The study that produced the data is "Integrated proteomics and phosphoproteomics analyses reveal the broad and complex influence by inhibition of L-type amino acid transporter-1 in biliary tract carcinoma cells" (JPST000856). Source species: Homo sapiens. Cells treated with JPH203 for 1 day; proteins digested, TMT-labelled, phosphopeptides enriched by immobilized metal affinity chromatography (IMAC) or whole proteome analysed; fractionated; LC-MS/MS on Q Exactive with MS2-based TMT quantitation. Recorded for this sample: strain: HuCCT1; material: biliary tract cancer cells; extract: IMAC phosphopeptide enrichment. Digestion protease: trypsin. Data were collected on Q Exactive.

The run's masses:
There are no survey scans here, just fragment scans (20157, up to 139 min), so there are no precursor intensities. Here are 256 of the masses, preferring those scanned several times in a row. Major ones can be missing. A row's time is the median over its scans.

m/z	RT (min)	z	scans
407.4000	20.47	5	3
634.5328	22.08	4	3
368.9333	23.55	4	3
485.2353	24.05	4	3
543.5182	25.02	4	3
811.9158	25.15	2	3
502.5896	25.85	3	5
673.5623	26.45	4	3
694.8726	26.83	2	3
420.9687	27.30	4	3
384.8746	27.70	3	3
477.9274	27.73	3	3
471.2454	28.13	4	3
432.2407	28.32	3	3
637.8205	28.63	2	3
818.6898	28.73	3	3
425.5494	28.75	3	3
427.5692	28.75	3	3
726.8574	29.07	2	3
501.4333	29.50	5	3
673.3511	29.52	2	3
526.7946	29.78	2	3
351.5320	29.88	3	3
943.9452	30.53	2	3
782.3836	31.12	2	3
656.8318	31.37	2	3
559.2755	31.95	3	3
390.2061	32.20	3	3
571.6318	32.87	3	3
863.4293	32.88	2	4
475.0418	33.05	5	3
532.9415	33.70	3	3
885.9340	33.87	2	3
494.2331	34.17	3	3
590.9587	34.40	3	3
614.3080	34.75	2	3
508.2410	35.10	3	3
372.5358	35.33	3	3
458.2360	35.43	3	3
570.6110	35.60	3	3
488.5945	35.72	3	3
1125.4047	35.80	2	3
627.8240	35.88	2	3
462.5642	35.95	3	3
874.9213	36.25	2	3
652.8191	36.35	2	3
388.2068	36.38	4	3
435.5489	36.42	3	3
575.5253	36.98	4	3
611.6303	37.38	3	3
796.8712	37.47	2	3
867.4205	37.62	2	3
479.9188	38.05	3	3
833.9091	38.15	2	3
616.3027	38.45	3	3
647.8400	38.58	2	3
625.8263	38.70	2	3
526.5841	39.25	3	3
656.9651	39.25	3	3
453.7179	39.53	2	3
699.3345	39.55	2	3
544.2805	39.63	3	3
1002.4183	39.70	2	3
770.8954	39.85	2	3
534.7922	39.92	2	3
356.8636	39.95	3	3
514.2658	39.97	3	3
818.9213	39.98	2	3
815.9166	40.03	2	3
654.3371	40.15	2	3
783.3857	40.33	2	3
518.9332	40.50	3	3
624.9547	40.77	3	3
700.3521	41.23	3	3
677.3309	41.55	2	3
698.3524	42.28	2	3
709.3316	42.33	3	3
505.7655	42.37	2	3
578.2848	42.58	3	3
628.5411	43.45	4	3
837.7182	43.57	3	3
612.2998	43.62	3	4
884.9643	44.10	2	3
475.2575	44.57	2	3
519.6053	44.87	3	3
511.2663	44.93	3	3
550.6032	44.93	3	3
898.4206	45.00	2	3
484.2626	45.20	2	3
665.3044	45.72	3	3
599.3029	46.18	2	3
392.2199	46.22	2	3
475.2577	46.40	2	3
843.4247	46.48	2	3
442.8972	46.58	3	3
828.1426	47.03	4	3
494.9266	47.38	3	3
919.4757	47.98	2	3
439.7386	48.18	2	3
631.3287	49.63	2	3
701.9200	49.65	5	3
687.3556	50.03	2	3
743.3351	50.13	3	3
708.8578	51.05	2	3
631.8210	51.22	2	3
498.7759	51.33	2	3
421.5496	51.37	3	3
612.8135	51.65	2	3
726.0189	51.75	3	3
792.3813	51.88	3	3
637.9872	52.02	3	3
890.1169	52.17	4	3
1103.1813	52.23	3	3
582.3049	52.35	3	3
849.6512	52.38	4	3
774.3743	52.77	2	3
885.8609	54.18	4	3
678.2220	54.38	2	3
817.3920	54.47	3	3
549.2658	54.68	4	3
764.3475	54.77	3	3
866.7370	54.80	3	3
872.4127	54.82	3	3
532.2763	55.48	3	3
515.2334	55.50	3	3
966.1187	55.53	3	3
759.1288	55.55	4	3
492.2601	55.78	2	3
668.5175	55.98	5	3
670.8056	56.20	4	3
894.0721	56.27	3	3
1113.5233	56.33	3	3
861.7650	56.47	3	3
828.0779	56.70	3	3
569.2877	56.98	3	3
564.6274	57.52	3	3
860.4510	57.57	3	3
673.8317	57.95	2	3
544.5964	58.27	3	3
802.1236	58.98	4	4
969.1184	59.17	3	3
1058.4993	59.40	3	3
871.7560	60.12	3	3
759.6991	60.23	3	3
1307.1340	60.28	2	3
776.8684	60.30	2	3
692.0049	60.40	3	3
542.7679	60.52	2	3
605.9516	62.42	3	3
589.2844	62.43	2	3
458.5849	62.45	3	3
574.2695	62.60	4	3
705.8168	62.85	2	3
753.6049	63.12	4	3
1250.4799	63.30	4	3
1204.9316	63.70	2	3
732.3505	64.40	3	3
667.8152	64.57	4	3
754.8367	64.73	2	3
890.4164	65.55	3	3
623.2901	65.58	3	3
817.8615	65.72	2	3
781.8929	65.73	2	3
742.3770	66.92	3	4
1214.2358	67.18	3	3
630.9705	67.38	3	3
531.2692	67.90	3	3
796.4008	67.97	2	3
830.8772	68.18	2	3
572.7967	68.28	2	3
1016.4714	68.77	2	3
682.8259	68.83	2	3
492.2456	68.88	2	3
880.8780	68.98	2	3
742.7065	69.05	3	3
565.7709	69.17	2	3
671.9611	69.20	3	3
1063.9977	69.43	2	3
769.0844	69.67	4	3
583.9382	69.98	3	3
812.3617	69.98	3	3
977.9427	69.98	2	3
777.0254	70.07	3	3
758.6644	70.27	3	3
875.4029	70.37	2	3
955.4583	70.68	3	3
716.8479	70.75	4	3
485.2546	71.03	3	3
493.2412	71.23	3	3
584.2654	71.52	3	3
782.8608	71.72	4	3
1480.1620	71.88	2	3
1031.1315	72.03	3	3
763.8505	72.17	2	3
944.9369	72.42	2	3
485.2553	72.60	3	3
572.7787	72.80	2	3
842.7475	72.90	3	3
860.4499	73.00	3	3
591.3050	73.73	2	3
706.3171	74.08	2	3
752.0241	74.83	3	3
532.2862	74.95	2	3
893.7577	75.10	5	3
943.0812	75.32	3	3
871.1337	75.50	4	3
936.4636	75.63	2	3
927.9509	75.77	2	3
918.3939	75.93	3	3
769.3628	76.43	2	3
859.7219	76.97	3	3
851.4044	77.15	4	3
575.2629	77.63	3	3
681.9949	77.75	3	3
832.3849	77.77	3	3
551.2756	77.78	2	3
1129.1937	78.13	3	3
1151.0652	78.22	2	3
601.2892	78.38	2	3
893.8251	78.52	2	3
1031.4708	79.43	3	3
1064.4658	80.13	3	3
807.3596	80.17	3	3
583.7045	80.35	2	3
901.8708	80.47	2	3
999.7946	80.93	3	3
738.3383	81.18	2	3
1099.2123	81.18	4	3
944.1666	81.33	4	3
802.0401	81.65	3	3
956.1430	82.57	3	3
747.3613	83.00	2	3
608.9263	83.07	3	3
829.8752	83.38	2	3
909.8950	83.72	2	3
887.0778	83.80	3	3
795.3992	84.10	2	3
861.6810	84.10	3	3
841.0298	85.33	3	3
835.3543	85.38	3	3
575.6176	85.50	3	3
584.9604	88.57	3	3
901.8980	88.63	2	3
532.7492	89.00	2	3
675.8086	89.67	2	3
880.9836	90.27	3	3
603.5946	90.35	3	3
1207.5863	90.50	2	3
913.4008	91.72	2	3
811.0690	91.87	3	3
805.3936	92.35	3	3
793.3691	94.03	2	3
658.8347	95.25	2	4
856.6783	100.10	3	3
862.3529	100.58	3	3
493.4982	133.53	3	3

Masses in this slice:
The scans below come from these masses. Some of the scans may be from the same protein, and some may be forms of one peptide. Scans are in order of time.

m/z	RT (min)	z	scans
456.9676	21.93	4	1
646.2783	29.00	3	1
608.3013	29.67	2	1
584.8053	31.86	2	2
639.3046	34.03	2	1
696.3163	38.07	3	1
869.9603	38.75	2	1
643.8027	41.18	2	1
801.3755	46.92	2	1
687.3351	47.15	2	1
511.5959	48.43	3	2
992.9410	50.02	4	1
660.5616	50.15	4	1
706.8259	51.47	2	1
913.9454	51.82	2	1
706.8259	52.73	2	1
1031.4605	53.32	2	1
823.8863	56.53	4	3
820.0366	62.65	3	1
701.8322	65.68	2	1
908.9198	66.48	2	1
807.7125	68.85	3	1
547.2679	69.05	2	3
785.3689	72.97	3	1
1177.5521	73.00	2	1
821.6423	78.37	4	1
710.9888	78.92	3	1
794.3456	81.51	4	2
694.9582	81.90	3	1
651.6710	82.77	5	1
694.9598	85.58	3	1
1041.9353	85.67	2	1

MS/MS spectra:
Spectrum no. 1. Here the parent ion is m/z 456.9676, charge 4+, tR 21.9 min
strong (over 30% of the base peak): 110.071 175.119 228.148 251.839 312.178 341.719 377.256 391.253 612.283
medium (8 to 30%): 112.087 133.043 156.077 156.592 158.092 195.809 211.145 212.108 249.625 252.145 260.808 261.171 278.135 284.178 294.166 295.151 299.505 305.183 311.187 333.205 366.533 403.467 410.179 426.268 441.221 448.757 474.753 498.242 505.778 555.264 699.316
Top candidate: [TMT6plex]-RRAS[Phospho]VC[Carbamidomethyl]SSGGGEHR (0.98)
Protein: FH1/FH2 domain-containing protein 3 (FHOD3, Q2V2M9)
Explained peaks: 110.071 is immonium H; 112.087 is immonium R-NH3; 133.043 is immonium C(cam); 156.592 is y2++; 158.092 is y1-NH3+; 175.119 is y1+; 212.108 is y3-H2O++; 249.625 is y4++; 260.808 is b4+++; 278.135 is y5++; 294.166 is y2-H2O+; 295.151 is y2-NH3+; 312.178 is y2+; 341.719 is b4-H3PO4++; 391.253 is b5-H3PO4++; 441.221 is y3+; 498.242 is y4+; 555.264 is y5+; 612.283 is y6+; 699.316 is y7+

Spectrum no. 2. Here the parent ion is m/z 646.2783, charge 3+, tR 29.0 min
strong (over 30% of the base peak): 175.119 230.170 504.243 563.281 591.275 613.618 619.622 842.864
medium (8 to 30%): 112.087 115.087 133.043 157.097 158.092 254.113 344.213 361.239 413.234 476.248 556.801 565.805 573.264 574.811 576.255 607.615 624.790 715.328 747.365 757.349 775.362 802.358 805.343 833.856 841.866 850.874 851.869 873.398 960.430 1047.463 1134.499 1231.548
Top candidate: [TMT6plex]-GGC[Carbamidomethyl]SPSSSASRAS[Phospho]TC[Carbamidomethyl]R (0.45) or [TMT6plex]-GGC[Carbamidomethyl]SPSSSASRAST[Phospho]C[Carbamidomethyl]R (0.20) or [TMT6plex]-GGC[Carbamidomethyl]SPSSSAS[Phospho]RASTC[Carbamidomethyl]R (0.10) or [TMT6plex]-GGC[Carbamidomethyl]SPSSS[Phospho]ASRASTC[Carbamidomethyl]R (0.10)
Protein: Gap junction beta-3 protein (GJB3, O75712), if the peptide is right
Explained peaks (first sequence): 112.087 is immonium R-NH3; 133.043 is immonium C(cam); 158.092 is y1-NH3+; 175.119 is y1+; 230.170 is whole tag; 344.213 is b2+; 476.248 is a3+; 504.243 is b3+; 563.281 is a4+; 573.264 is b4-H2O+; 576.255 is y5-H3PO4+; 591.275 is b4+; 613.618 is precursor-H3PO4+++; 624.790 is y12-H3PO4++; 747.365 is a6+; 757.349 is b6-H2O+; 775.362 is b6+

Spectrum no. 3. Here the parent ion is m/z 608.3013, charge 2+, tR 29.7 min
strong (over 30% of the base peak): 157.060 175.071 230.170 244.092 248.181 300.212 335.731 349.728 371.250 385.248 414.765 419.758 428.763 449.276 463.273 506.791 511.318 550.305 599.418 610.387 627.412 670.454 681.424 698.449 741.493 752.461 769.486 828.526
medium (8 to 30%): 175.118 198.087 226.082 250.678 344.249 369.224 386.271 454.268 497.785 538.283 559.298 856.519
Top candidate: [TMT6plex]-RAAVAASSS[Phospho]S (0.90) or [TMT6plex]-RAAVAASS[Phospho]SS (0.10)
Protein: Large ribosomal subunit protein eL37 (RPL37, P61927)
Explained peaks (first sequence): 175.071 is y2-H3PO4+; 230.170 is whole tag; 349.728 is b5++; 385.248 is b6++; 386.271 is b1+; 419.758 is b7-H2O++; 428.763 is b7++; 463.273 is b8-H2O++; 506.791 is b9-H3PO4++; 511.318 is b3-NH3+; 599.418 is a4+; 610.387 is b4-NH3+; 627.412 is b4+; 670.454 is a5+; 681.424 is b5-NH3+; 698.449 is b5+; 741.493 is a6+; 752.461 is b6-NH3+; 769.486 is b6+; 828.526 is a7+; 856.519 is b7+

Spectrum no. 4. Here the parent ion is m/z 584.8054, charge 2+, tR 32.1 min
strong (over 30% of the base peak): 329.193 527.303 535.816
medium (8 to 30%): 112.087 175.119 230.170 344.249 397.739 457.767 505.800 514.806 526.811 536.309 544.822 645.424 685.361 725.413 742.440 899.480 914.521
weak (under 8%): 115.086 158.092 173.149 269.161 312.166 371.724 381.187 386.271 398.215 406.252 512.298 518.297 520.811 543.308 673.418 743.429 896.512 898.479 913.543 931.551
Top candidate: [TMT6plex]-RSSLS[Phospho]PGR (0.98)
Protein: Probable ATP-dependent RNA helicase DDX23 (DDX23, Q9BUQ8)
Explained peaks: 112.087 is immonium R-NH3; 158.092 is y1-NH3+; 175.119 is y1+; 230.170 is whole tag; 312.166 is y3-NH3+; 329.193 is y3+; 371.724 is b5-H3PO4++; 386.271 is b1+; 398.215 is y4-H3PO4+; 535.816 is precursor-H3PO4++; 543.308 is b3-NH3+; 645.424 is a4+; 673.418 is b4+; 685.361 is y7-H3PO4+; 742.440 is b5-H3PO4+; 896.512 is b7-H3PO4+

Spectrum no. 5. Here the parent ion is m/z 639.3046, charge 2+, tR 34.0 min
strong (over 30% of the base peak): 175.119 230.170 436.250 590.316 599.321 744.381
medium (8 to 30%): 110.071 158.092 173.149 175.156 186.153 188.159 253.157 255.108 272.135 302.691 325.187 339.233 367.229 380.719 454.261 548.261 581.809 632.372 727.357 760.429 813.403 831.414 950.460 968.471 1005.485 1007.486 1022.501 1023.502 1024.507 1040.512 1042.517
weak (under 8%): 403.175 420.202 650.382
Top candidate: [TMT6plex]-HS[Phospho]PVQMNR (0.99)
Protein: F-BAR domain only protein 2 (FCHO2, Q0JRZ9)
Explained peaks: 110.071 is immonium H; 158.092 is y1-NH3+; 175.119 is y1+; 230.170 is whole tag; 272.135 is y2-NH3+; 325.187 is int PVQ; 339.233 is a1+; 367.229 is b1+; 380.719 is b5-H3PO4++; 403.175 is y3-NH3+; 420.202 is y3+; 436.250 is b2-H3PO4+; 548.261 is y4+; 590.316 is precursor-H3PO4++; 632.372 is b4-H3PO4+; 727.357 is y6-NH3+; 744.381 is y6+; 760.429 is b5-H3PO4+; 813.403 is y7-H3PO4+

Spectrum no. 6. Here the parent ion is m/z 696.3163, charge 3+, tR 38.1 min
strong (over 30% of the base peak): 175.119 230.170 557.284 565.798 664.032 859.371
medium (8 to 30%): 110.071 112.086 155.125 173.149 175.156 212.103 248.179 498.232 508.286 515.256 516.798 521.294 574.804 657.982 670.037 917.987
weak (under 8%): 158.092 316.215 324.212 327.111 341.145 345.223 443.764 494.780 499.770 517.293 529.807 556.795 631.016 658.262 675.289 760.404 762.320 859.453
Top candidate: [TMT6plex]-FRRQS[Phospho]EDPSC[Carbamidomethyl]PNER (0.99)
Protein: Anoctamin-6 (ANO6, Q4KMQ2)
Explained peaks: 112.086 is immonium R-NH3; 158.092 is y1-NH3+; 175.119 is y1+; 212.103 is int PN; 230.170 is whole tag; 341.145 is int PNE; 345.223 is b3++; 443.764 is b5-H3PO4++; 498.232 is y4-NH3+; 508.286 is b6-H3PO4++; 515.256 is y4+; 565.798 is b7-H3PO4++; 658.262 is y5-NH3+; 675.289 is y5+; 762.320 is y6+; 859.371 is y7+

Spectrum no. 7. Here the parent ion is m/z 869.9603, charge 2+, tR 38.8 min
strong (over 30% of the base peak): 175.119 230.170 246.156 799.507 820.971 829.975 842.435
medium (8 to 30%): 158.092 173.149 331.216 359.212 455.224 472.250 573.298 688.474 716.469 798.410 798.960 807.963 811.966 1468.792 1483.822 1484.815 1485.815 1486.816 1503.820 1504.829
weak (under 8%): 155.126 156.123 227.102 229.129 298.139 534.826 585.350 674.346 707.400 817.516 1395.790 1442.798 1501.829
Top candidate: [TMT6plex]-EK[TMT6plex]T[Phospho]PATTPEAR (0.99)
Protein: THO complex subunit 2 (THOC2, Q8NI27)
Explained peaks: 158.092 is y1-NH3+; 175.119 is y1+; 227.102 is int PE; 229.129 is y2-NH3+; 230.170 is whole tag; 246.156 is y2+; 298.139 is int PEA; 331.216 is a1+; 359.212 is b1+; 455.224 is y4-NH3+; 472.250 is y4+; 534.826 is b6-H3PO4++; 573.298 is y5+; 585.350 is b7-H3PO4++; 674.346 is y6+; 688.474 is a2+; 716.469 is b2+; 799.507 is b3-H3PO4+; 820.971 is precursor-H3PO4++; 842.435 is y8+; 1395.790 is b9-H3PO4+

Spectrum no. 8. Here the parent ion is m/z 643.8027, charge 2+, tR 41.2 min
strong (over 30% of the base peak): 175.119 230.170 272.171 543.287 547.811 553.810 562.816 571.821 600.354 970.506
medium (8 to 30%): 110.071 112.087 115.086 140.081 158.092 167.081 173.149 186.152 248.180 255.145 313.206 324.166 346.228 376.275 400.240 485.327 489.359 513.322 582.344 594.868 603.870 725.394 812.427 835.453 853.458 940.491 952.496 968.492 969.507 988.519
Top candidate: [TMT6plex]-M[Oxidation]SLS[Phospho]PSSPR (0.90) or [TMT6plex]-M[Oxidation]SLSPSS[Phospho]PR (0.05)
Protein: Ankyrin repeat and LEM domain-containing protein 2 (ANKLE2, Q86XL3)
Explained peaks (first sequence): 112.087 is immonium R-NH3; 158.092 is y1-NH3+; 175.119 is y1+; 230.170 is whole tag; 255.145 is y2-NH3+; 272.171 is y2+; 400.240 is b2-CH4SO+; 513.322 is b3-CH4SO+; 543.287 is y5+; 725.394 is y7-H3PO4+; 812.427 is y8-H3PO4+

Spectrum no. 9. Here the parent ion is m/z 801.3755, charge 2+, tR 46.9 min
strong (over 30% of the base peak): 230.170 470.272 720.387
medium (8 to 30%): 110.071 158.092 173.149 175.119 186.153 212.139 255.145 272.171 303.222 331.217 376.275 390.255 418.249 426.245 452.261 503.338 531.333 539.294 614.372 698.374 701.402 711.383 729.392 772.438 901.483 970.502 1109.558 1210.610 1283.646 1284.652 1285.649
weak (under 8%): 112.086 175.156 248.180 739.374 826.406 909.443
Top candidate: [TMT6plex]-TSLM[Oxidation]SAES[Phospho]PTPR (0.90) or [TMT6plex]-TSLM[Oxidation]SAESPT[Phospho]PR (0.10)
Protein: Presenilin-2 (PSEN2, P49810)
Explained peaks (first sequence): 112.086 is immonium R-NH3; 158.092 is y1-NH3+; 175.119 is y1+; 230.170 is whole tag; 255.145 is y2-NH3+; 272.171 is y2+; 303.222 is a1+; 331.217 is b1+; 390.255 is a2+; 418.249 is b2+; 452.261 is y4-H2O+; 470.272 is y4+; 503.338 is a3+; 531.333 is b3+; 539.294 is y5-H3PO4+; 614.372 is b4-CH4SO+; 701.402 is b5-CH4SO+; 739.374 is y7-H3PO4+; 772.438 is b6-CH4SO+; 826.406 is y8-H3PO4+; 901.483 is b7-CH4SO+

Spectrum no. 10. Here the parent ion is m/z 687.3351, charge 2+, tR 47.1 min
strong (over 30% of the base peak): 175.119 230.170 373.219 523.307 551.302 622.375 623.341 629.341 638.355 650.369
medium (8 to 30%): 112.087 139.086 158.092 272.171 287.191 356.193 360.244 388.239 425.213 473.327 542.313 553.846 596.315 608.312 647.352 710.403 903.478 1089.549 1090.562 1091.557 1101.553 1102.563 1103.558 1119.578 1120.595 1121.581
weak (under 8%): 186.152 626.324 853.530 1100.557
Top candidate: [TMT6plex]-GTYVPSS[Phospho]PTR (0.85) or [TMT6plex]-GTYVPS[Phospho]SPTR (0.15)
Protein: WD repeat domain phosphoinositide-interacting protein 2 (WIPI2, Q9Y4P8)
Explained peaks (first sequence): 112.087 is immonium R-NH3; 158.092 is y1-NH3+; 175.119 is y1+; 230.170 is whole tag; 287.191 is b1+; 356.193 is y3-NH3+; 360.244 is a2+; 373.219 is y3+; 388.239 is b2+; 523.307 is a3+; 551.302 is b3+; 622.375 is a4+; 626.324 is y6-H3PO4+; 650.369 is b4+; 903.478 is b7-H3PO4+

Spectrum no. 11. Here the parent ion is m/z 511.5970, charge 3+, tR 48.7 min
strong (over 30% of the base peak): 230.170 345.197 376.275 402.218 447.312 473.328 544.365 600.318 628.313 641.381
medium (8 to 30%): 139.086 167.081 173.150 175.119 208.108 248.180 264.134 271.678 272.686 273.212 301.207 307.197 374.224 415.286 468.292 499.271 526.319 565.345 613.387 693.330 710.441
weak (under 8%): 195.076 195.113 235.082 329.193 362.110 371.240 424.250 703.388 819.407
Top candidate: [TMT6plex]-DGPEPPS[Phospho]PAK[TMT6plex] (0.99)
Protein: Zinc finger protein 335 (ZNF335, Q9H4Z2)
Explained peaks: 195.113 is int PP; 230.170 is whole tag; 272.686 is y3++; 307.197 is y4-H3PO4++; 345.197 is b1+; 362.110 is int PPS[Phospho]; 374.224 is a2+; 376.275 is y1+; 402.218 is b2+; 447.312 is y2+; 499.271 is b3+; 544.365 is y3+; 600.318 is a4+; 613.387 is y4-H3PO4+; 628.313 is b4+; 710.441 is y5-H3PO4+

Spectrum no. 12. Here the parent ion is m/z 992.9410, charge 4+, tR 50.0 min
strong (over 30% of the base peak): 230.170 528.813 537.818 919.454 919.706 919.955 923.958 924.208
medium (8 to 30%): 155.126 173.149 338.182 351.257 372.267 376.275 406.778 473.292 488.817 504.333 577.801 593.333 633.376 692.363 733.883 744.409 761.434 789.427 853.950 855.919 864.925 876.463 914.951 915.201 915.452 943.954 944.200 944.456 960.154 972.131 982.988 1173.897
Top candidate: no peptide assigned

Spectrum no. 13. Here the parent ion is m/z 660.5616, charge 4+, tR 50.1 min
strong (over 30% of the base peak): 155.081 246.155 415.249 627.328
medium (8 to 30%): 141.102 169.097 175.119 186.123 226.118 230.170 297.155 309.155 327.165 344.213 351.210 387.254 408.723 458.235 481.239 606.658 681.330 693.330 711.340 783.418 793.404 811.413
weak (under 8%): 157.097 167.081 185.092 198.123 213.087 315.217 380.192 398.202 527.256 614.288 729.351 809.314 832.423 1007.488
Top candidate: [TMT6plex]-GGAPDPSPGATATPGAPAQPSS[Phospho]PDAR (0.85)
Protein: Zinc finger and BTB domain-containing protein 7A (ZBTB7A, O95365)
Explained peaks: 141.102 is int AP-CO; 155.081 is int PG; 157.097 is int PS-CO; 167.081 is int PS-H2O; 169.097 is int AP; 175.119 is y1+; 185.092 is int PS; 198.123 is int QP-CO; 213.087 is int PD; 226.118 is int QP; 230.170 is whole tag; 246.155 is y2+; 297.155 is int PAQ; 327.165 is int PGAT; 344.213 is b2+; 387.254 is a3+; 398.202 is int PGATA; 415.249 is b3+; 458.235 is y4+; 481.239 is int PAQPS; 527.256 is y5-H3PO4+; 614.288 is y6-H3PO4+; 627.328 is b5+; 711.340 is y7-H3PO4+; 783.418 is a7+; 793.404 is b7-H2O+; 809.314 is y7+; 811.413 is b7+; 1007.488 is y10-H3PO4+

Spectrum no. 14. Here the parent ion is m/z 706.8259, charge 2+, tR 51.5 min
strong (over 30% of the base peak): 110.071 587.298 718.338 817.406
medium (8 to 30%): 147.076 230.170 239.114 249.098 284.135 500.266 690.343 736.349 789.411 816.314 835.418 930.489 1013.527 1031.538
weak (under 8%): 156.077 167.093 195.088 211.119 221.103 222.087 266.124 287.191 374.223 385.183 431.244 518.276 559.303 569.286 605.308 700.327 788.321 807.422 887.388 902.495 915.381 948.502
Top candidate: [TMT6plex]-GSGSS[Phospho]MVLTHQ (0.55) or [TMT6plex]-GSGS[Phospho]SMVLTHQ (0.35) or [TMT6plex]-GSGSSMVLT[Phospho]HQ (0.10)
Protein: Isoform 2 of Glucose-6-phosphate exchanger SLC37A2 (SLC37A2, Q8TED4-2)
Explained peaks (first sequence): 110.071 is immonium H; 147.076 is y1+; 211.119 is int TH-CO; 221.103 is int TH-H2O; 230.170 is whole tag; 239.114 is int TH; 266.124 is y2-H2O+; 284.135 is y2+; 287.191 is b1+; 374.223 is b2+; 385.183 is y3+; 431.244 is b3+; 500.266 is b4-H2O+; 518.276 is b4+; 587.298 is b5-H3PO4+; 718.338 is b6-H3PO4+; 788.321 is a6+; 816.314 is b6+; 817.406 is b7-H3PO4+; 887.388 is a7+; 915.381 is b7+; 930.489 is b8-H3PO4+; 1031.538 is b9-H3PO4+

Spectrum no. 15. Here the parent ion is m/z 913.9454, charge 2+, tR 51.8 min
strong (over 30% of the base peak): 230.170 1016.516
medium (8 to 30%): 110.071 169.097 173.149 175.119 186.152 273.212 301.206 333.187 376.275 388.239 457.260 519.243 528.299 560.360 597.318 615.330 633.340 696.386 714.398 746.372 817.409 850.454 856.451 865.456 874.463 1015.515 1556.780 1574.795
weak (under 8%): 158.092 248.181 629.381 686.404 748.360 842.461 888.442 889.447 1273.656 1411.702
Top candidate: [TMT6plex]-ASS[Phospho]ASVPAVGASAEGTR (0.65) or [TMT6plex]-ASSAS[Phospho]VPAVGASAEGTR (0.30)
Protein: Pantothenate kinase 2, mitochondrial (PANK2, Q9BZ23)
Explained peaks (first sequence): 158.092 is y1-NH3+; 175.119 is y1+; 230.170 is whole tag; 273.212 is a1+; 301.206 is b1+; 333.187 is y3+; 388.239 is b2+; 457.260 is b3-H3PO4+; 528.299 is b4-H3PO4+; 615.330 is b5-H3PO4+; 714.398 is b6-H3PO4+; 748.360 is y8+; 1015.515 is y11+; 1016.516 is y11+ isotope

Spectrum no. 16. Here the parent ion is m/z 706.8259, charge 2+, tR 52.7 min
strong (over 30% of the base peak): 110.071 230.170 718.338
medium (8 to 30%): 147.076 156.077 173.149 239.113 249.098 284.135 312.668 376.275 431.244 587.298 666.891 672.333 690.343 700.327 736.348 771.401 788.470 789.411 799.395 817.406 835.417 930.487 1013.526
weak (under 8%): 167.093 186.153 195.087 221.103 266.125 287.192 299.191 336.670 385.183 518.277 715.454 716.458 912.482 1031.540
Top candidate: [TMT6plex]-GSGSS[Phospho]MVLTHQ (0.90) or [TMT6plex]-GSGSSMVLT[Phospho]HQ (0.05)
Protein: Isoform 2 of Glucose-6-phosphate exchanger SLC37A2 (SLC37A2, Q8TED4-2)
Explained peaks (first sequence): 110.071 is immonium H; 147.076 is y1+; 221.103 is int TH-H2O; 230.170 is whole tag; 239.113 is int TH; 266.125 is y2-H2O+; 284.135 is y2+; 287.192 is b1+; 385.183 is y3+; 431.244 is b3+; 518.277 is b4+; 587.298 is b5-H3PO4+; 718.338 is b6-H3PO4+; 817.406 is b7-H3PO4+; 930.487 is b8-H3PO4+; 1031.540 is b9-H3PO4+

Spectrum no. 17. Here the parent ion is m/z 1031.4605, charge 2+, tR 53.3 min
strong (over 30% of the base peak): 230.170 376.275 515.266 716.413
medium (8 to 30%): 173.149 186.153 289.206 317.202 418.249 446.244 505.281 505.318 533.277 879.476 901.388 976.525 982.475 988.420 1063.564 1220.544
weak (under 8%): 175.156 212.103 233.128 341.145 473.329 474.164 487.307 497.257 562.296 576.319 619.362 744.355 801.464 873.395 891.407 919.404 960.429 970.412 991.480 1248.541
Top candidate: [TMT6plex]-SESPC[Carbamidomethyl]ES[Phospho]PYPNEK[TMT6plex] (0.45) or [TMT6plex]-SES[Phospho]PC[Carbamidomethyl]ESPYPNEK[TMT6plex] (0.40)
Protein: THO complex subunit 2 (THOC2, Q8NI27)
Explained peaks (first sequence): 212.103 is int PN; 230.170 is whole tag; 289.206 is a1+; 317.202 is b1+; 341.145 is int PNE; 376.275 is y1+; 418.249 is a2+; 446.244 is b2+; 474.164 is int ESPC[Carbamidomethyl]; 487.307 is y2-H2O+; 505.281 is a3+; 505.318 is y2+; 515.266 is b3-H2O+; 533.277 is b3+; 619.362 is y3+; 716.413 is y4+; 879.476 is y5+; 891.407 is a6+; 901.388 is b6-H2O+; 919.404 is b6+; 976.525 is y6+; 982.475 is precursor-H3PO4++; 988.420 is b7-H3PO4+; 1248.541 is b9-H3PO4+

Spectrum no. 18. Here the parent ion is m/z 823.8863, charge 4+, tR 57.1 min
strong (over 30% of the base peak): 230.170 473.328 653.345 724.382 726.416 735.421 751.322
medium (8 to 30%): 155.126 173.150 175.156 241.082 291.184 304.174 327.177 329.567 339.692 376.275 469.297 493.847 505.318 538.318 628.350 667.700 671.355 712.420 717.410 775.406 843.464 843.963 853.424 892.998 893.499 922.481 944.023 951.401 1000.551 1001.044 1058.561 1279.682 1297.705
Top candidate: unknown

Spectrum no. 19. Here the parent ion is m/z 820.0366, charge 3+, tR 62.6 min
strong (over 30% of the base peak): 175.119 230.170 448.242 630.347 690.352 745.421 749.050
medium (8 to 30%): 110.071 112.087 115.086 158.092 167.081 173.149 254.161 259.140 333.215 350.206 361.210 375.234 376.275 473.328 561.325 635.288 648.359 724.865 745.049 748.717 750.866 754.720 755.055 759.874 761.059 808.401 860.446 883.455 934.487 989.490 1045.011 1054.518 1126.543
Top candidate: [TMT6plex]-MSLSPS[Phospho]S[Phospho]PRHEDQLEVTR (0.80) or [TMT6plex]-MSLS[Phospho]PSS[Phospho]PRHEDQLEVTR (0.20)
Protein: Ankyrin repeat and LEM domain-containing protein 2 (ANKLE2, Q86XL3)
Explained peaks (first sequence): 110.071 is immonium H; 112.087 is immonium R-NH3; 158.092 is y1-NH3+; 175.119 is y1+; 230.170 is whole tag; 254.161 is int PR; 259.140 is y2-NH3+; 333.215 is a1+; 361.210 is b1+; 375.234 is y3+; 448.242 is b2+; 561.325 is b3+; 630.347 is b4-H2O+; 635.288 is int PRHED; 648.359 is b4+; 690.352 is y11++; 724.865 is y12-H3PO4++; 860.446 is y7+; 989.490 is y8+; 1126.543 is y9+

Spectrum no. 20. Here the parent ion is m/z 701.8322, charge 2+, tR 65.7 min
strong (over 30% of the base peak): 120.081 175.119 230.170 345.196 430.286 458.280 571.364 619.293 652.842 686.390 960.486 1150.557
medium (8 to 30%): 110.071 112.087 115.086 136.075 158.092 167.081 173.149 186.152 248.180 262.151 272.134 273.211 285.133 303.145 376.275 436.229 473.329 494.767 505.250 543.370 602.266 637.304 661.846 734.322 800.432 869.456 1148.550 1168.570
Top candidate: [TMT6plex]-DLIDNS[Phospho]FNR (0.99)
Protein: pre-rRNA 2'-O-ribose RNA methyltransferase FTSJ3 (FTSJ3, Q8IY81)
Explained peaks: 112.087 is immonium R-NH3; 120.081 is immonium F; 158.092 is y1-NH3+; 175.119 is y1+; 230.170 is whole tag; 272.134 is y2-NH3+; 345.196 is b1+; 430.286 is a2+; 436.229 is y3+; 458.280 is b2+; 505.250 is y4-H3PO4+; 543.370 is a3+; 571.364 is b3+; 619.293 is y5-H3PO4+; 652.842 is precursor-H3PO4++; 686.390 is b4+; 734.322 is y6-H3PO4+; 800.432 is b5+; 869.456 is b6-H3PO4+; 960.486 is y8-H3PO4+

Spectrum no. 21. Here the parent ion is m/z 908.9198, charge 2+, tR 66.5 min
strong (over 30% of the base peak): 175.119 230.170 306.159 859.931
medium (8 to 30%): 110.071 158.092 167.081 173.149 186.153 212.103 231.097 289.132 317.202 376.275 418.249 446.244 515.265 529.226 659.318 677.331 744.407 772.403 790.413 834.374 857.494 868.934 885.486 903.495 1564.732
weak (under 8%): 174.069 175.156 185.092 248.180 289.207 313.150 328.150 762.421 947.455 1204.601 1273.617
Top candidate: [TMT6plex]-SES[Phospho]SGILPNTTDMR (0.98)
Protein: A-kinase anchor protein 1, mitochondrial (AKAP1, Q92667)
Explained peaks: 158.092 is y1-NH3+; 175.119 is y1+; 212.103 is int PN; 230.170 is whole tag; 289.132 is y2-NH3+; 289.207 is a1+; 306.159 is y2+; 313.150 is int PNT; 317.202 is b1+; 418.249 is a2+; 446.244 is b2+; 515.265 is b3-H3PO4+; 529.226 is int PNTTD; 659.318 is b5-H3PO4+; 772.403 is b6-H3PO4+; 834.374 is y7+; 859.931 is precursor-H3PO4++; 885.486 is b7-H3PO4+; 947.455 is y8+; 1204.601 is y11+; 1273.617 is y12-H3PO4+

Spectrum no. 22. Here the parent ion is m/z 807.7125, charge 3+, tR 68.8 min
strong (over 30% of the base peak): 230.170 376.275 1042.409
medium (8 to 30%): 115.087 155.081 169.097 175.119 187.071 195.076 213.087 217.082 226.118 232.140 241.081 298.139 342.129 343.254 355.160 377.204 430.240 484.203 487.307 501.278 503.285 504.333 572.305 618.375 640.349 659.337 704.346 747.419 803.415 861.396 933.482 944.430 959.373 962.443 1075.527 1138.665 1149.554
Top candidate: [TMT6plex]-LC[Carbamidomethyl]S[Phospho]SSDTLVSEGEENQK[TMT6plex] (0.70) or [TMT6plex]-LC[Carbamidomethyl]SS[Phospho]SDTLVSEGEENQK[TMT6plex] (0.20) or [TMT6plex]-LC[Carbamidomethyl]SSS[Phospho]DTLVSEGEENQK[TMT6plex] (0.05)
Protein: Protein FAM83B (FAM83B, Q5T0W9)
Explained peaks (first sequence): 187.071 is int EG; 217.082 is int DT; 230.170 is whole tag; 343.254 is b1+; 376.275 is y1+; 487.307 is y2-NH3+; 503.285 is b2+; 504.333 is y2+; 572.305 is b3-H3PO4+; 618.375 is y3+; 659.337 is b4-H3PO4+; 747.419 is y4+; 861.396 is b6-H3PO4+; 933.482 is y6+; 959.373 is b6+; 962.443 is b7-H3PO4+; 1042.409 is b7-H2O+; 1075.527 is b8-H3PO4+; 1149.554 is y8+

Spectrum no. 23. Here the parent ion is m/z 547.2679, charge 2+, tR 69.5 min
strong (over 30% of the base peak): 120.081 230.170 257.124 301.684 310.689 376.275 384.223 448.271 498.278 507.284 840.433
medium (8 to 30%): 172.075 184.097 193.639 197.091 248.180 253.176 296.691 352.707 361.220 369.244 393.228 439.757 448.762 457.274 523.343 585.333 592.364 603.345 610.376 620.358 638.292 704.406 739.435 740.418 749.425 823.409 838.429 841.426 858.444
Top candidate: unknown

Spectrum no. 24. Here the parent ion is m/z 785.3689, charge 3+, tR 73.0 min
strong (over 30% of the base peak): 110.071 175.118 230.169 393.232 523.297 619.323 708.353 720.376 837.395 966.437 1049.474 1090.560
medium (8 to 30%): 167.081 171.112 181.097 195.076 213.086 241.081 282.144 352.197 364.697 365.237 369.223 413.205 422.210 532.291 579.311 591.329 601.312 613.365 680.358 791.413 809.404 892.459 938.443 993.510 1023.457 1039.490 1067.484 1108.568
Top candidate: [TMT6plex]-YWEEETVPTTAGAS[Phospho]PGPPR (0.99)
Protein: WD repeat-containing protein 46 (WDR46, O15213)
Explained peaks: 175.118 is y1+; 230.169 is whole tag; 352.197 is y3-NH3+; 365.237 is a1+; 369.223 is y3+; 393.232 is b1+; 523.297 is y5+; 579.311 is b2+; 680.358 is a3+; 708.353 is b3+; 720.376 is y8-H3PO4+; 791.413 is y9-H3PO4+; 809.404 is a4+; 837.395 is b4+; 892.459 is y10-H3PO4+; 938.443 is a5+; 966.437 is b5+; 993.510 is y11-H3PO4+; 1039.490 is a6+; 1049.474 is b6-H2O+; 1067.484 is b6+; 1090.560 is y12-H3PO4+

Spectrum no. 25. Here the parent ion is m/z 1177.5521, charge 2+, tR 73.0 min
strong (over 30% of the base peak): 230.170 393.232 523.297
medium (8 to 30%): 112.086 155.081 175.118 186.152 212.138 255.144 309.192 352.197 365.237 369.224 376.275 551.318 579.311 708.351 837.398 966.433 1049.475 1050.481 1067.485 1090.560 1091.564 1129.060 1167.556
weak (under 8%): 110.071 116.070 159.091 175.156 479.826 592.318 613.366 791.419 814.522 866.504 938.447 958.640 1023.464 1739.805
Same neutral mass as scan 24, at another charge and at about the same time. The peaks in common include scan 24's b2+, b3+, b4+, b5+, b6+, y1+, y3+ and y5+.
Top candidate: [TMT6plex]-YWEEETVPTTAGAS[Phospho]PGPPR (0.99)
Protein: WD repeat-containing protein 46 (WDR46, O15213)
Explained peaks: 112.086 is immonium R-NH3; 155.081 is int PG; 159.091 is immonium W; 175.118 is y1+; 230.170 is whole tag; 255.144 is y2-NH3+; 352.197 is y3-NH3+; 365.237 is a1+; 369.224 is y3+; 393.232 is b1+; 523.297 is y5+; 551.318 is a2+; 579.311 is b2+; 592.318 is y6-H3PO4+; 708.351 is b3+; 791.419 is y9-H3PO4+; 837.398 is b4+; 938.447 is a5+; 966.433 is b5+; 1049.475 is b6-H2O+; 1050.481 is b6-H2O+ isotope; 1067.485 is b6+; 1090.560 is y12-H3PO4+; 1091.564 is y12-H3PO4+ isotope

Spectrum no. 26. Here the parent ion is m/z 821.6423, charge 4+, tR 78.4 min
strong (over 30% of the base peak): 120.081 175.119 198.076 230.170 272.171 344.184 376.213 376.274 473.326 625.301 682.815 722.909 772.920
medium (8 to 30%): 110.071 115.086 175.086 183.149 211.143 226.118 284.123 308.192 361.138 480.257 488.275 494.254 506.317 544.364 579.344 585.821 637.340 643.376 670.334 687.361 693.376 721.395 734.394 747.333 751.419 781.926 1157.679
Top candidate: [TMT6plex]-GREDVSNFDDEFTSEAPILT[Phospho]PPREPR (0.85)
Protein: Serine/threonine-protein kinase N2 (PKN2, Q16513)
Explained peaks: 120.081 is immonium F; 175.119 is y1+; 183.149 is int PI-CO; 211.143 is int PI; 230.170 is whole tag; 272.171 is y2+; 344.184 is b4++; 376.213 is y6++; 480.257 is int PPRE; 494.254 is b7++; 579.344 is y10-H3PO4++; 625.301 is b9++; 637.340 is y5-NH3+; 670.334 is b4-NH3+; 682.815 is b10++; 687.361 is b4+; 734.394 is y6-NH3+; 747.333 is b11++; 751.419 is y6+; 1157.679 is y10-H3PO4+

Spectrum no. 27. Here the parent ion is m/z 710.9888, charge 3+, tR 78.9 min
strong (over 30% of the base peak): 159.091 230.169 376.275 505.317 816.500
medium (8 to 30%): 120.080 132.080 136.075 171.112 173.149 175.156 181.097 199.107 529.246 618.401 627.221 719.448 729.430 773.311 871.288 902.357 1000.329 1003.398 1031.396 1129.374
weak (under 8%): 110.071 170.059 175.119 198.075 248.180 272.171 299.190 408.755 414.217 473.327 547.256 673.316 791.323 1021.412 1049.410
Top candidate: [TMT6plex]-S[Phospho]DDEDEEWPTLEK[TMT6plex] (0.99)
Protein: Bystin (BYSL, Q13895)
Explained peaks: 159.091 is immonium W; 171.112 is int PT-CO; 181.097 is int PT-H2O; 199.107 is int PT; 230.169 is whole tag; 376.275 is y1+; 408.755 is y5++; 414.217 is b2-H3PO4+; 505.317 is y2+; 529.246 is b3-H3PO4+; 618.401 is y3+; 627.221 is b3+; 719.448 is y4+; 773.311 is b5-H3PO4+; 816.500 is y5+; 871.288 is b5+; 902.357 is b6-H3PO4+; 1000.329 is b6+; 1031.396 is b7-H3PO4+; 1129.374 is b7+

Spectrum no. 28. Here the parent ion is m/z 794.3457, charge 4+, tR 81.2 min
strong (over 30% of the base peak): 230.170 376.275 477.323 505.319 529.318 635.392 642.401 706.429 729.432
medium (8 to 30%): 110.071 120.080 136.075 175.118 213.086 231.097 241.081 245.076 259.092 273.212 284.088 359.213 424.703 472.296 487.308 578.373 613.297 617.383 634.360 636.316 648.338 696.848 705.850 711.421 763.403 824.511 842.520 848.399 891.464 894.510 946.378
Top candidate: [TMT6plex]-ALDISLS[Phospho]S[Phospho]GEEDEGDEEDSTAGTTK[TMT6plex] (0.80)
Protein: pre-rRNA 2'-O-ribose RNA methyltransferase FTSJ3 (FTSJ3, Q8IY81), if the peptide is right
Explained peaks: 230.170 is whole tag; 231.097 is int EE-CO; 241.081 is int EE-H2O; 245.076 is int ED; 259.092 is int EE; 273.212 is a1+; 376.275 is y1+; 477.323 is y2+; 529.318 is b3+; 578.373 is y3+; 617.383 is y4-H2O+; 635.392 is y4+; 642.401 is b4+; 706.429 is y5+; 711.421 is b5-H2O+; 729.432 is b5+; 824.511 is b6-H2O+; 842.520 is b6+; 894.510 is y7+

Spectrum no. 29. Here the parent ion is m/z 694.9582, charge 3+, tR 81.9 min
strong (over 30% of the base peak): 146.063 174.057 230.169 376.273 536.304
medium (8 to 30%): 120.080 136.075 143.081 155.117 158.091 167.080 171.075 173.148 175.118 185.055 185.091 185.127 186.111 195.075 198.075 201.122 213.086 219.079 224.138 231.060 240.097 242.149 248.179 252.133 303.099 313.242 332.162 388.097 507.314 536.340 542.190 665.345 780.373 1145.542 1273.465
Top candidate: [Acetyl]-METSSMLSS[Phospho]LNDEC[Carbamidomethyl]K[TMT6plex] (0.25) or [Acetyl]-METSSMLS[Phospho]SLNDEC[Carbamidomethyl]K[TMT6plex] (0.20) or [Acetyl]-METSS[Phospho]MLSSLNDEC[Carbamidomethyl]K[TMT6plex] (0.20) or [Acetyl]-METS[Phospho]SMLSSLNDEC[Carbamidomethyl]K[TMT6plex] (0.15)
Protein: Protein FAM83B (FAM83B, Q5T0W9)
Explained peaks (first sequence): 146.063 is a1+; 174.057 is b1+; 230.169 is whole tag; 303.099 is b2+; 332.162 is int SML; 376.273 is y1+; 536.304 is y2+; 665.345 is y3+; 780.373 is y4+

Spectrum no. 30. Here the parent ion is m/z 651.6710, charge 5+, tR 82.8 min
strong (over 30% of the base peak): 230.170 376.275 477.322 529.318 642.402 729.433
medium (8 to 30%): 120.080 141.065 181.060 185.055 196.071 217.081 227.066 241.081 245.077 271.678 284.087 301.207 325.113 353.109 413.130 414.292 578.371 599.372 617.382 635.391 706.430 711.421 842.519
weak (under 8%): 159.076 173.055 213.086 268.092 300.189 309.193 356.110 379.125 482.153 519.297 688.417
Top candidate: [TMT6plex]-ALDISLS[Phospho]S[Phospho]GEEDEGDEEDS[Phospho]TAGTTK[TMT6plex] (0.35) or [TMT6plex]-ALDISLS[Phospho]S[Phospho]GEEDEGDEEDST[Phospho]AGTTK[TMT6plex] (0.20) or [TMT6plex]-ALDISLS[Phospho]SGEEDEGDEEDS[Phospho]T[Phospho]AGTTK[TMT6plex] (0.15) or [TMT6plex]-ALDISLSS[Phospho]GEEDEGDEEDS[Phospho]T[Phospho]AGTTK[TMT6plex] (0.10)
Protein: pre-rRNA 2'-O-ribose RNA methyltransferase FTSJ3 (FTSJ3, Q8IY81)
Explained peaks (first sequence): 141.065 is int GT-H2O; 159.076 is int GT; 173.055 is int GD; 217.081 is int ED-CO; 227.066 is int ED-H2O; 230.170 is whole tag; 245.077 is int ED; 301.207 is b1+; 309.193 is y4-H2O++; 376.275 is y1+; 414.292 is b2+; 477.322 is y2+; 529.318 is b3+; 578.371 is y3+; 617.382 is y4-H2O+; 635.391 is y4+; 642.402 is b4+; 688.417 is y5-H2O+; 706.430 is y5+; 711.421 is b5-H2O+; 729.433 is b5+; 842.519 is b6+

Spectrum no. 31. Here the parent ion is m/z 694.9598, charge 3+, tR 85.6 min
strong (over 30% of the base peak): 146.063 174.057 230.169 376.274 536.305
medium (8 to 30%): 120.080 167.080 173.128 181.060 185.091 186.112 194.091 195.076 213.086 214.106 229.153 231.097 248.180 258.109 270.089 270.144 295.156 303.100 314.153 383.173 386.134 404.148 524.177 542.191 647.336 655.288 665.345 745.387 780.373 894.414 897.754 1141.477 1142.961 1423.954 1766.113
Top candidate: [Acetyl]-METSSMLS[Phospho]SLNDEC[Carbamidomethyl]K[TMT6plex] (0.40) or [Acetyl]-METSSMLSS[Phospho]LNDEC[Carbamidomethyl]K[TMT6plex] (0.30) or [Acetyl]-METSS[Phospho]MLSSLNDEC[Carbamidomethyl]K[TMT6plex] (0.15) or [Acetyl]-METS[Phospho]SMLSSLNDEC[Carbamidomethyl]K[TMT6plex] (0.10)
Protein: Protein FAM83B (FAM83B, Q5T0W9)
Explained peaks (first sequence): 146.063 is a1+; 174.057 is b1+; 213.086 is int ET-H2O; 230.169 is whole tag; 231.097 is int ET; 303.100 is b2+; 376.274 is y1+; 386.134 is b3-H2O+; 404.148 is b3+; 536.305 is y2+; 647.336 is y3-H2O+; 665.345 is y3+; 780.373 is y4+; 894.414 is y5+

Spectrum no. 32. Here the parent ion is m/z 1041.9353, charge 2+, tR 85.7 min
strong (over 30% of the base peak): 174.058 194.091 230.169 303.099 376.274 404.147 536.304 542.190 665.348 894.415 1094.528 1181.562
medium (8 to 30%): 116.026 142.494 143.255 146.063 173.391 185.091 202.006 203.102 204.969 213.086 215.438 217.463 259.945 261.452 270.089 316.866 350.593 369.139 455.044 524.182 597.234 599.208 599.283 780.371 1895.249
Top candidate: [Acetyl]-METSS[Phospho]MLSSLNDEC[Carbamidomethyl]K[TMT6plex] (0.70) or [Acetyl]-METS[Phospho]SMLSSLNDEC[Carbamidomethyl]K[TMT6plex] (0.25)
Protein: Protein FAM83B (FAM83B, Q5T0W9)
Explained peaks (first sequence): 146.063 is a1+; 174.058 is b1+; 230.169 is whole tag; 303.099 is b2+; 376.274 is y1+; 404.147 is b3+; 536.304 is y2+; 665.348 is y3+; 780.371 is y4+; 894.415 is y5+; 1094.528 is y7+; 1181.562 is y8+

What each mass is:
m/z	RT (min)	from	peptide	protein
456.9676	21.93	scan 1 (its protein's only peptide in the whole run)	[TMT6plex]-RRAS[Phospho]VC[Carbamidomethyl]SSGGGEHR	FHOD3 (rests on one peptide)
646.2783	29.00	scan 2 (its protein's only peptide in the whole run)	[TMT6plex]-GGC[Carbamidomethyl]SPSSSASRAS[Phospho]TC[Carbamidomethyl]R (only a guess)	GJB3, if the peptide is right (rests on one peptide)
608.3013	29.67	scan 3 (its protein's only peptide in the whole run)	[TMT6plex]-RAAVAASSS[Phospho]S (site uncertain)	RPL37 (rests on one peptide)
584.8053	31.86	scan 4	[TMT6plex]-RSSLS[Phospho]PGR	DDX23
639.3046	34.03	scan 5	[TMT6plex]-HS[Phospho]PVQMNR	FCHO2
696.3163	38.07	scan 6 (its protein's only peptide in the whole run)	[TMT6plex]-FRRQS[Phospho]EDPSC[Carbamidomethyl]PNER	ANO6 (rests on one peptide)
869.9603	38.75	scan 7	[TMT6plex]-EK[TMT6plex]T[Phospho]PATTPEAR	THOC2
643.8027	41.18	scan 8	[TMT6plex]-M[Oxidation]SLS[Phospho]PSSPR (site uncertain)	ANKLE2
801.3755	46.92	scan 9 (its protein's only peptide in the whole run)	[TMT6plex]-TSLM[Oxidation]SAES[Phospho]PTPR (site uncertain)	PSEN2 (rests on one peptide)
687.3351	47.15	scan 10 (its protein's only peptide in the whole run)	[TMT6plex]-GTYVPSS[Phospho]PTR (site uncertain)	WIPI2 (rests on one peptide)
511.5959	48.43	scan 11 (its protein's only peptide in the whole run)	[TMT6plex]-DGPEPPS[Phospho]PAK[TMT6plex]	ZNF335 (rests on one peptide)
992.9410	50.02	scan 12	unassigned	-
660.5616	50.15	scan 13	[TMT6plex]-GGAPDPSPGATATPGAPAQPSS[Phospho]PDAR	ZBTB7A
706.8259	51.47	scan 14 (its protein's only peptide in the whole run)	[TMT6plex]-GSGSS[Phospho]MVLTHQ (site uncertain)	SLC37A2 (rests on one peptide)
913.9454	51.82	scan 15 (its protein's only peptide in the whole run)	[TMT6plex]-ASS[Phospho]ASVPAVGASAEGTR (site uncertain)	PANK2 (rests on one peptide)
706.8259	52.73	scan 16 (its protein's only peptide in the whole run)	[TMT6plex]-GSGSS[Phospho]MVLTHQ (site uncertain)	SLC37A2 (rests on one peptide)
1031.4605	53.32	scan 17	[TMT6plex]-SESPC[Carbamidomethyl]ES[Phospho]PYPNEK[TMT6plex] (site uncertain)	THOC2
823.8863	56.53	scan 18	unassigned	-
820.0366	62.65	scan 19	[TMT6plex]-MSLSPS[Phospho]S[Phospho]PRHEDQLEVTR (site uncertain)	ANKLE2
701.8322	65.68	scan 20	[TMT6plex]-DLIDNS[Phospho]FNR	FTSJ3
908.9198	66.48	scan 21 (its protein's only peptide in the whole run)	[TMT6plex]-SES[Phospho]SGILPNTTDMR	AKAP1 (rests on one peptide)
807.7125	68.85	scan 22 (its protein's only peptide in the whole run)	[TMT6plex]-LC[Carbamidomethyl]S[Phospho]SSDTLVSEGEENQK[TMT6plex] (site uncertain)	FAM83B (rests on one peptide)
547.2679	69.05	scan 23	unassigned	-
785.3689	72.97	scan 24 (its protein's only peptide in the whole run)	[TMT6plex]-YWEEETVPTTAGAS[Phospho]PGPPR	WDR46 (rests on one peptide)
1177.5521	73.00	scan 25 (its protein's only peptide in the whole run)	[TMT6plex]-YWEEETVPTTAGAS[Phospho]PGPPR	WDR46 (rests on one peptide)
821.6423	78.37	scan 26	[TMT6plex]-GREDVSNFDDEFTSEAPILT[Phospho]PPREPR	PKN2
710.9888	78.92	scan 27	[TMT6plex]-S[Phospho]DDEDEEWPTLEK[TMT6plex]	BYSL
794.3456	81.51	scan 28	[TMT6plex]-ALDISLS[Phospho]S[Phospho]GEEDEGDEEDSTAGTTK[TMT6plex] (uncertain)	FTSJ3, if the peptide is right
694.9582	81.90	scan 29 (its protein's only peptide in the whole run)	[Acetyl]-METSSMLSS[Phospho]LNDEC[Carbamidomethyl]K[TMT6plex] (site uncertain)	FAM83B (rests on one peptide)
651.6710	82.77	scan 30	[TMT6plex]-ALDISLS[Phospho]S[Phospho]GEEDEGDEEDS[Phospho]TAGTTK[TMT6plex] (site uncertain)	FTSJ3
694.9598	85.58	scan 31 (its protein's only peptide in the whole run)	[Acetyl]-METSSMLS[Phospho]SLNDEC[Carbamidomethyl]K[TMT6plex] (site uncertain)	FAM83B (rests on one peptide)
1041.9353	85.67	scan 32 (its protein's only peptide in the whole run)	[Acetyl]-METSS[Phospho]MLSSLNDEC[Carbamidomethyl]K[TMT6plex] (site uncertain)	FAM83B (rests on one peptide)

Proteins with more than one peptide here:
- Scans 7 and 17: 2 peptides of THO complex subunit 2 (THOC2, Q8NI27). These scans cover residues 1283-1293 and 1514-1526 of its 1593 residues.
- Scans 8 and 19: 2 peptides of Ankyrin repeat and LEM domain-containing protein 2 (ANKLE2, Q86XL3). These scans cover residues 801-818 of its 938 residues.
- Scans 20 and 30: 2 peptides of pre-rRNA 2'-O-ribose RNA methyltransferase FTSJ3 (FTSJ3, Q8IY81). These scans cover residues 329-353 and 683-691 of its 847 residues. Scan 28 may belong here too.
- Scans 22, 29, 31 and 32: 2 peptides of Protein FAM83B (FAM83B, Q5T0W9). These scans cover residues 1-15 and 800-816 of its 1011 residues.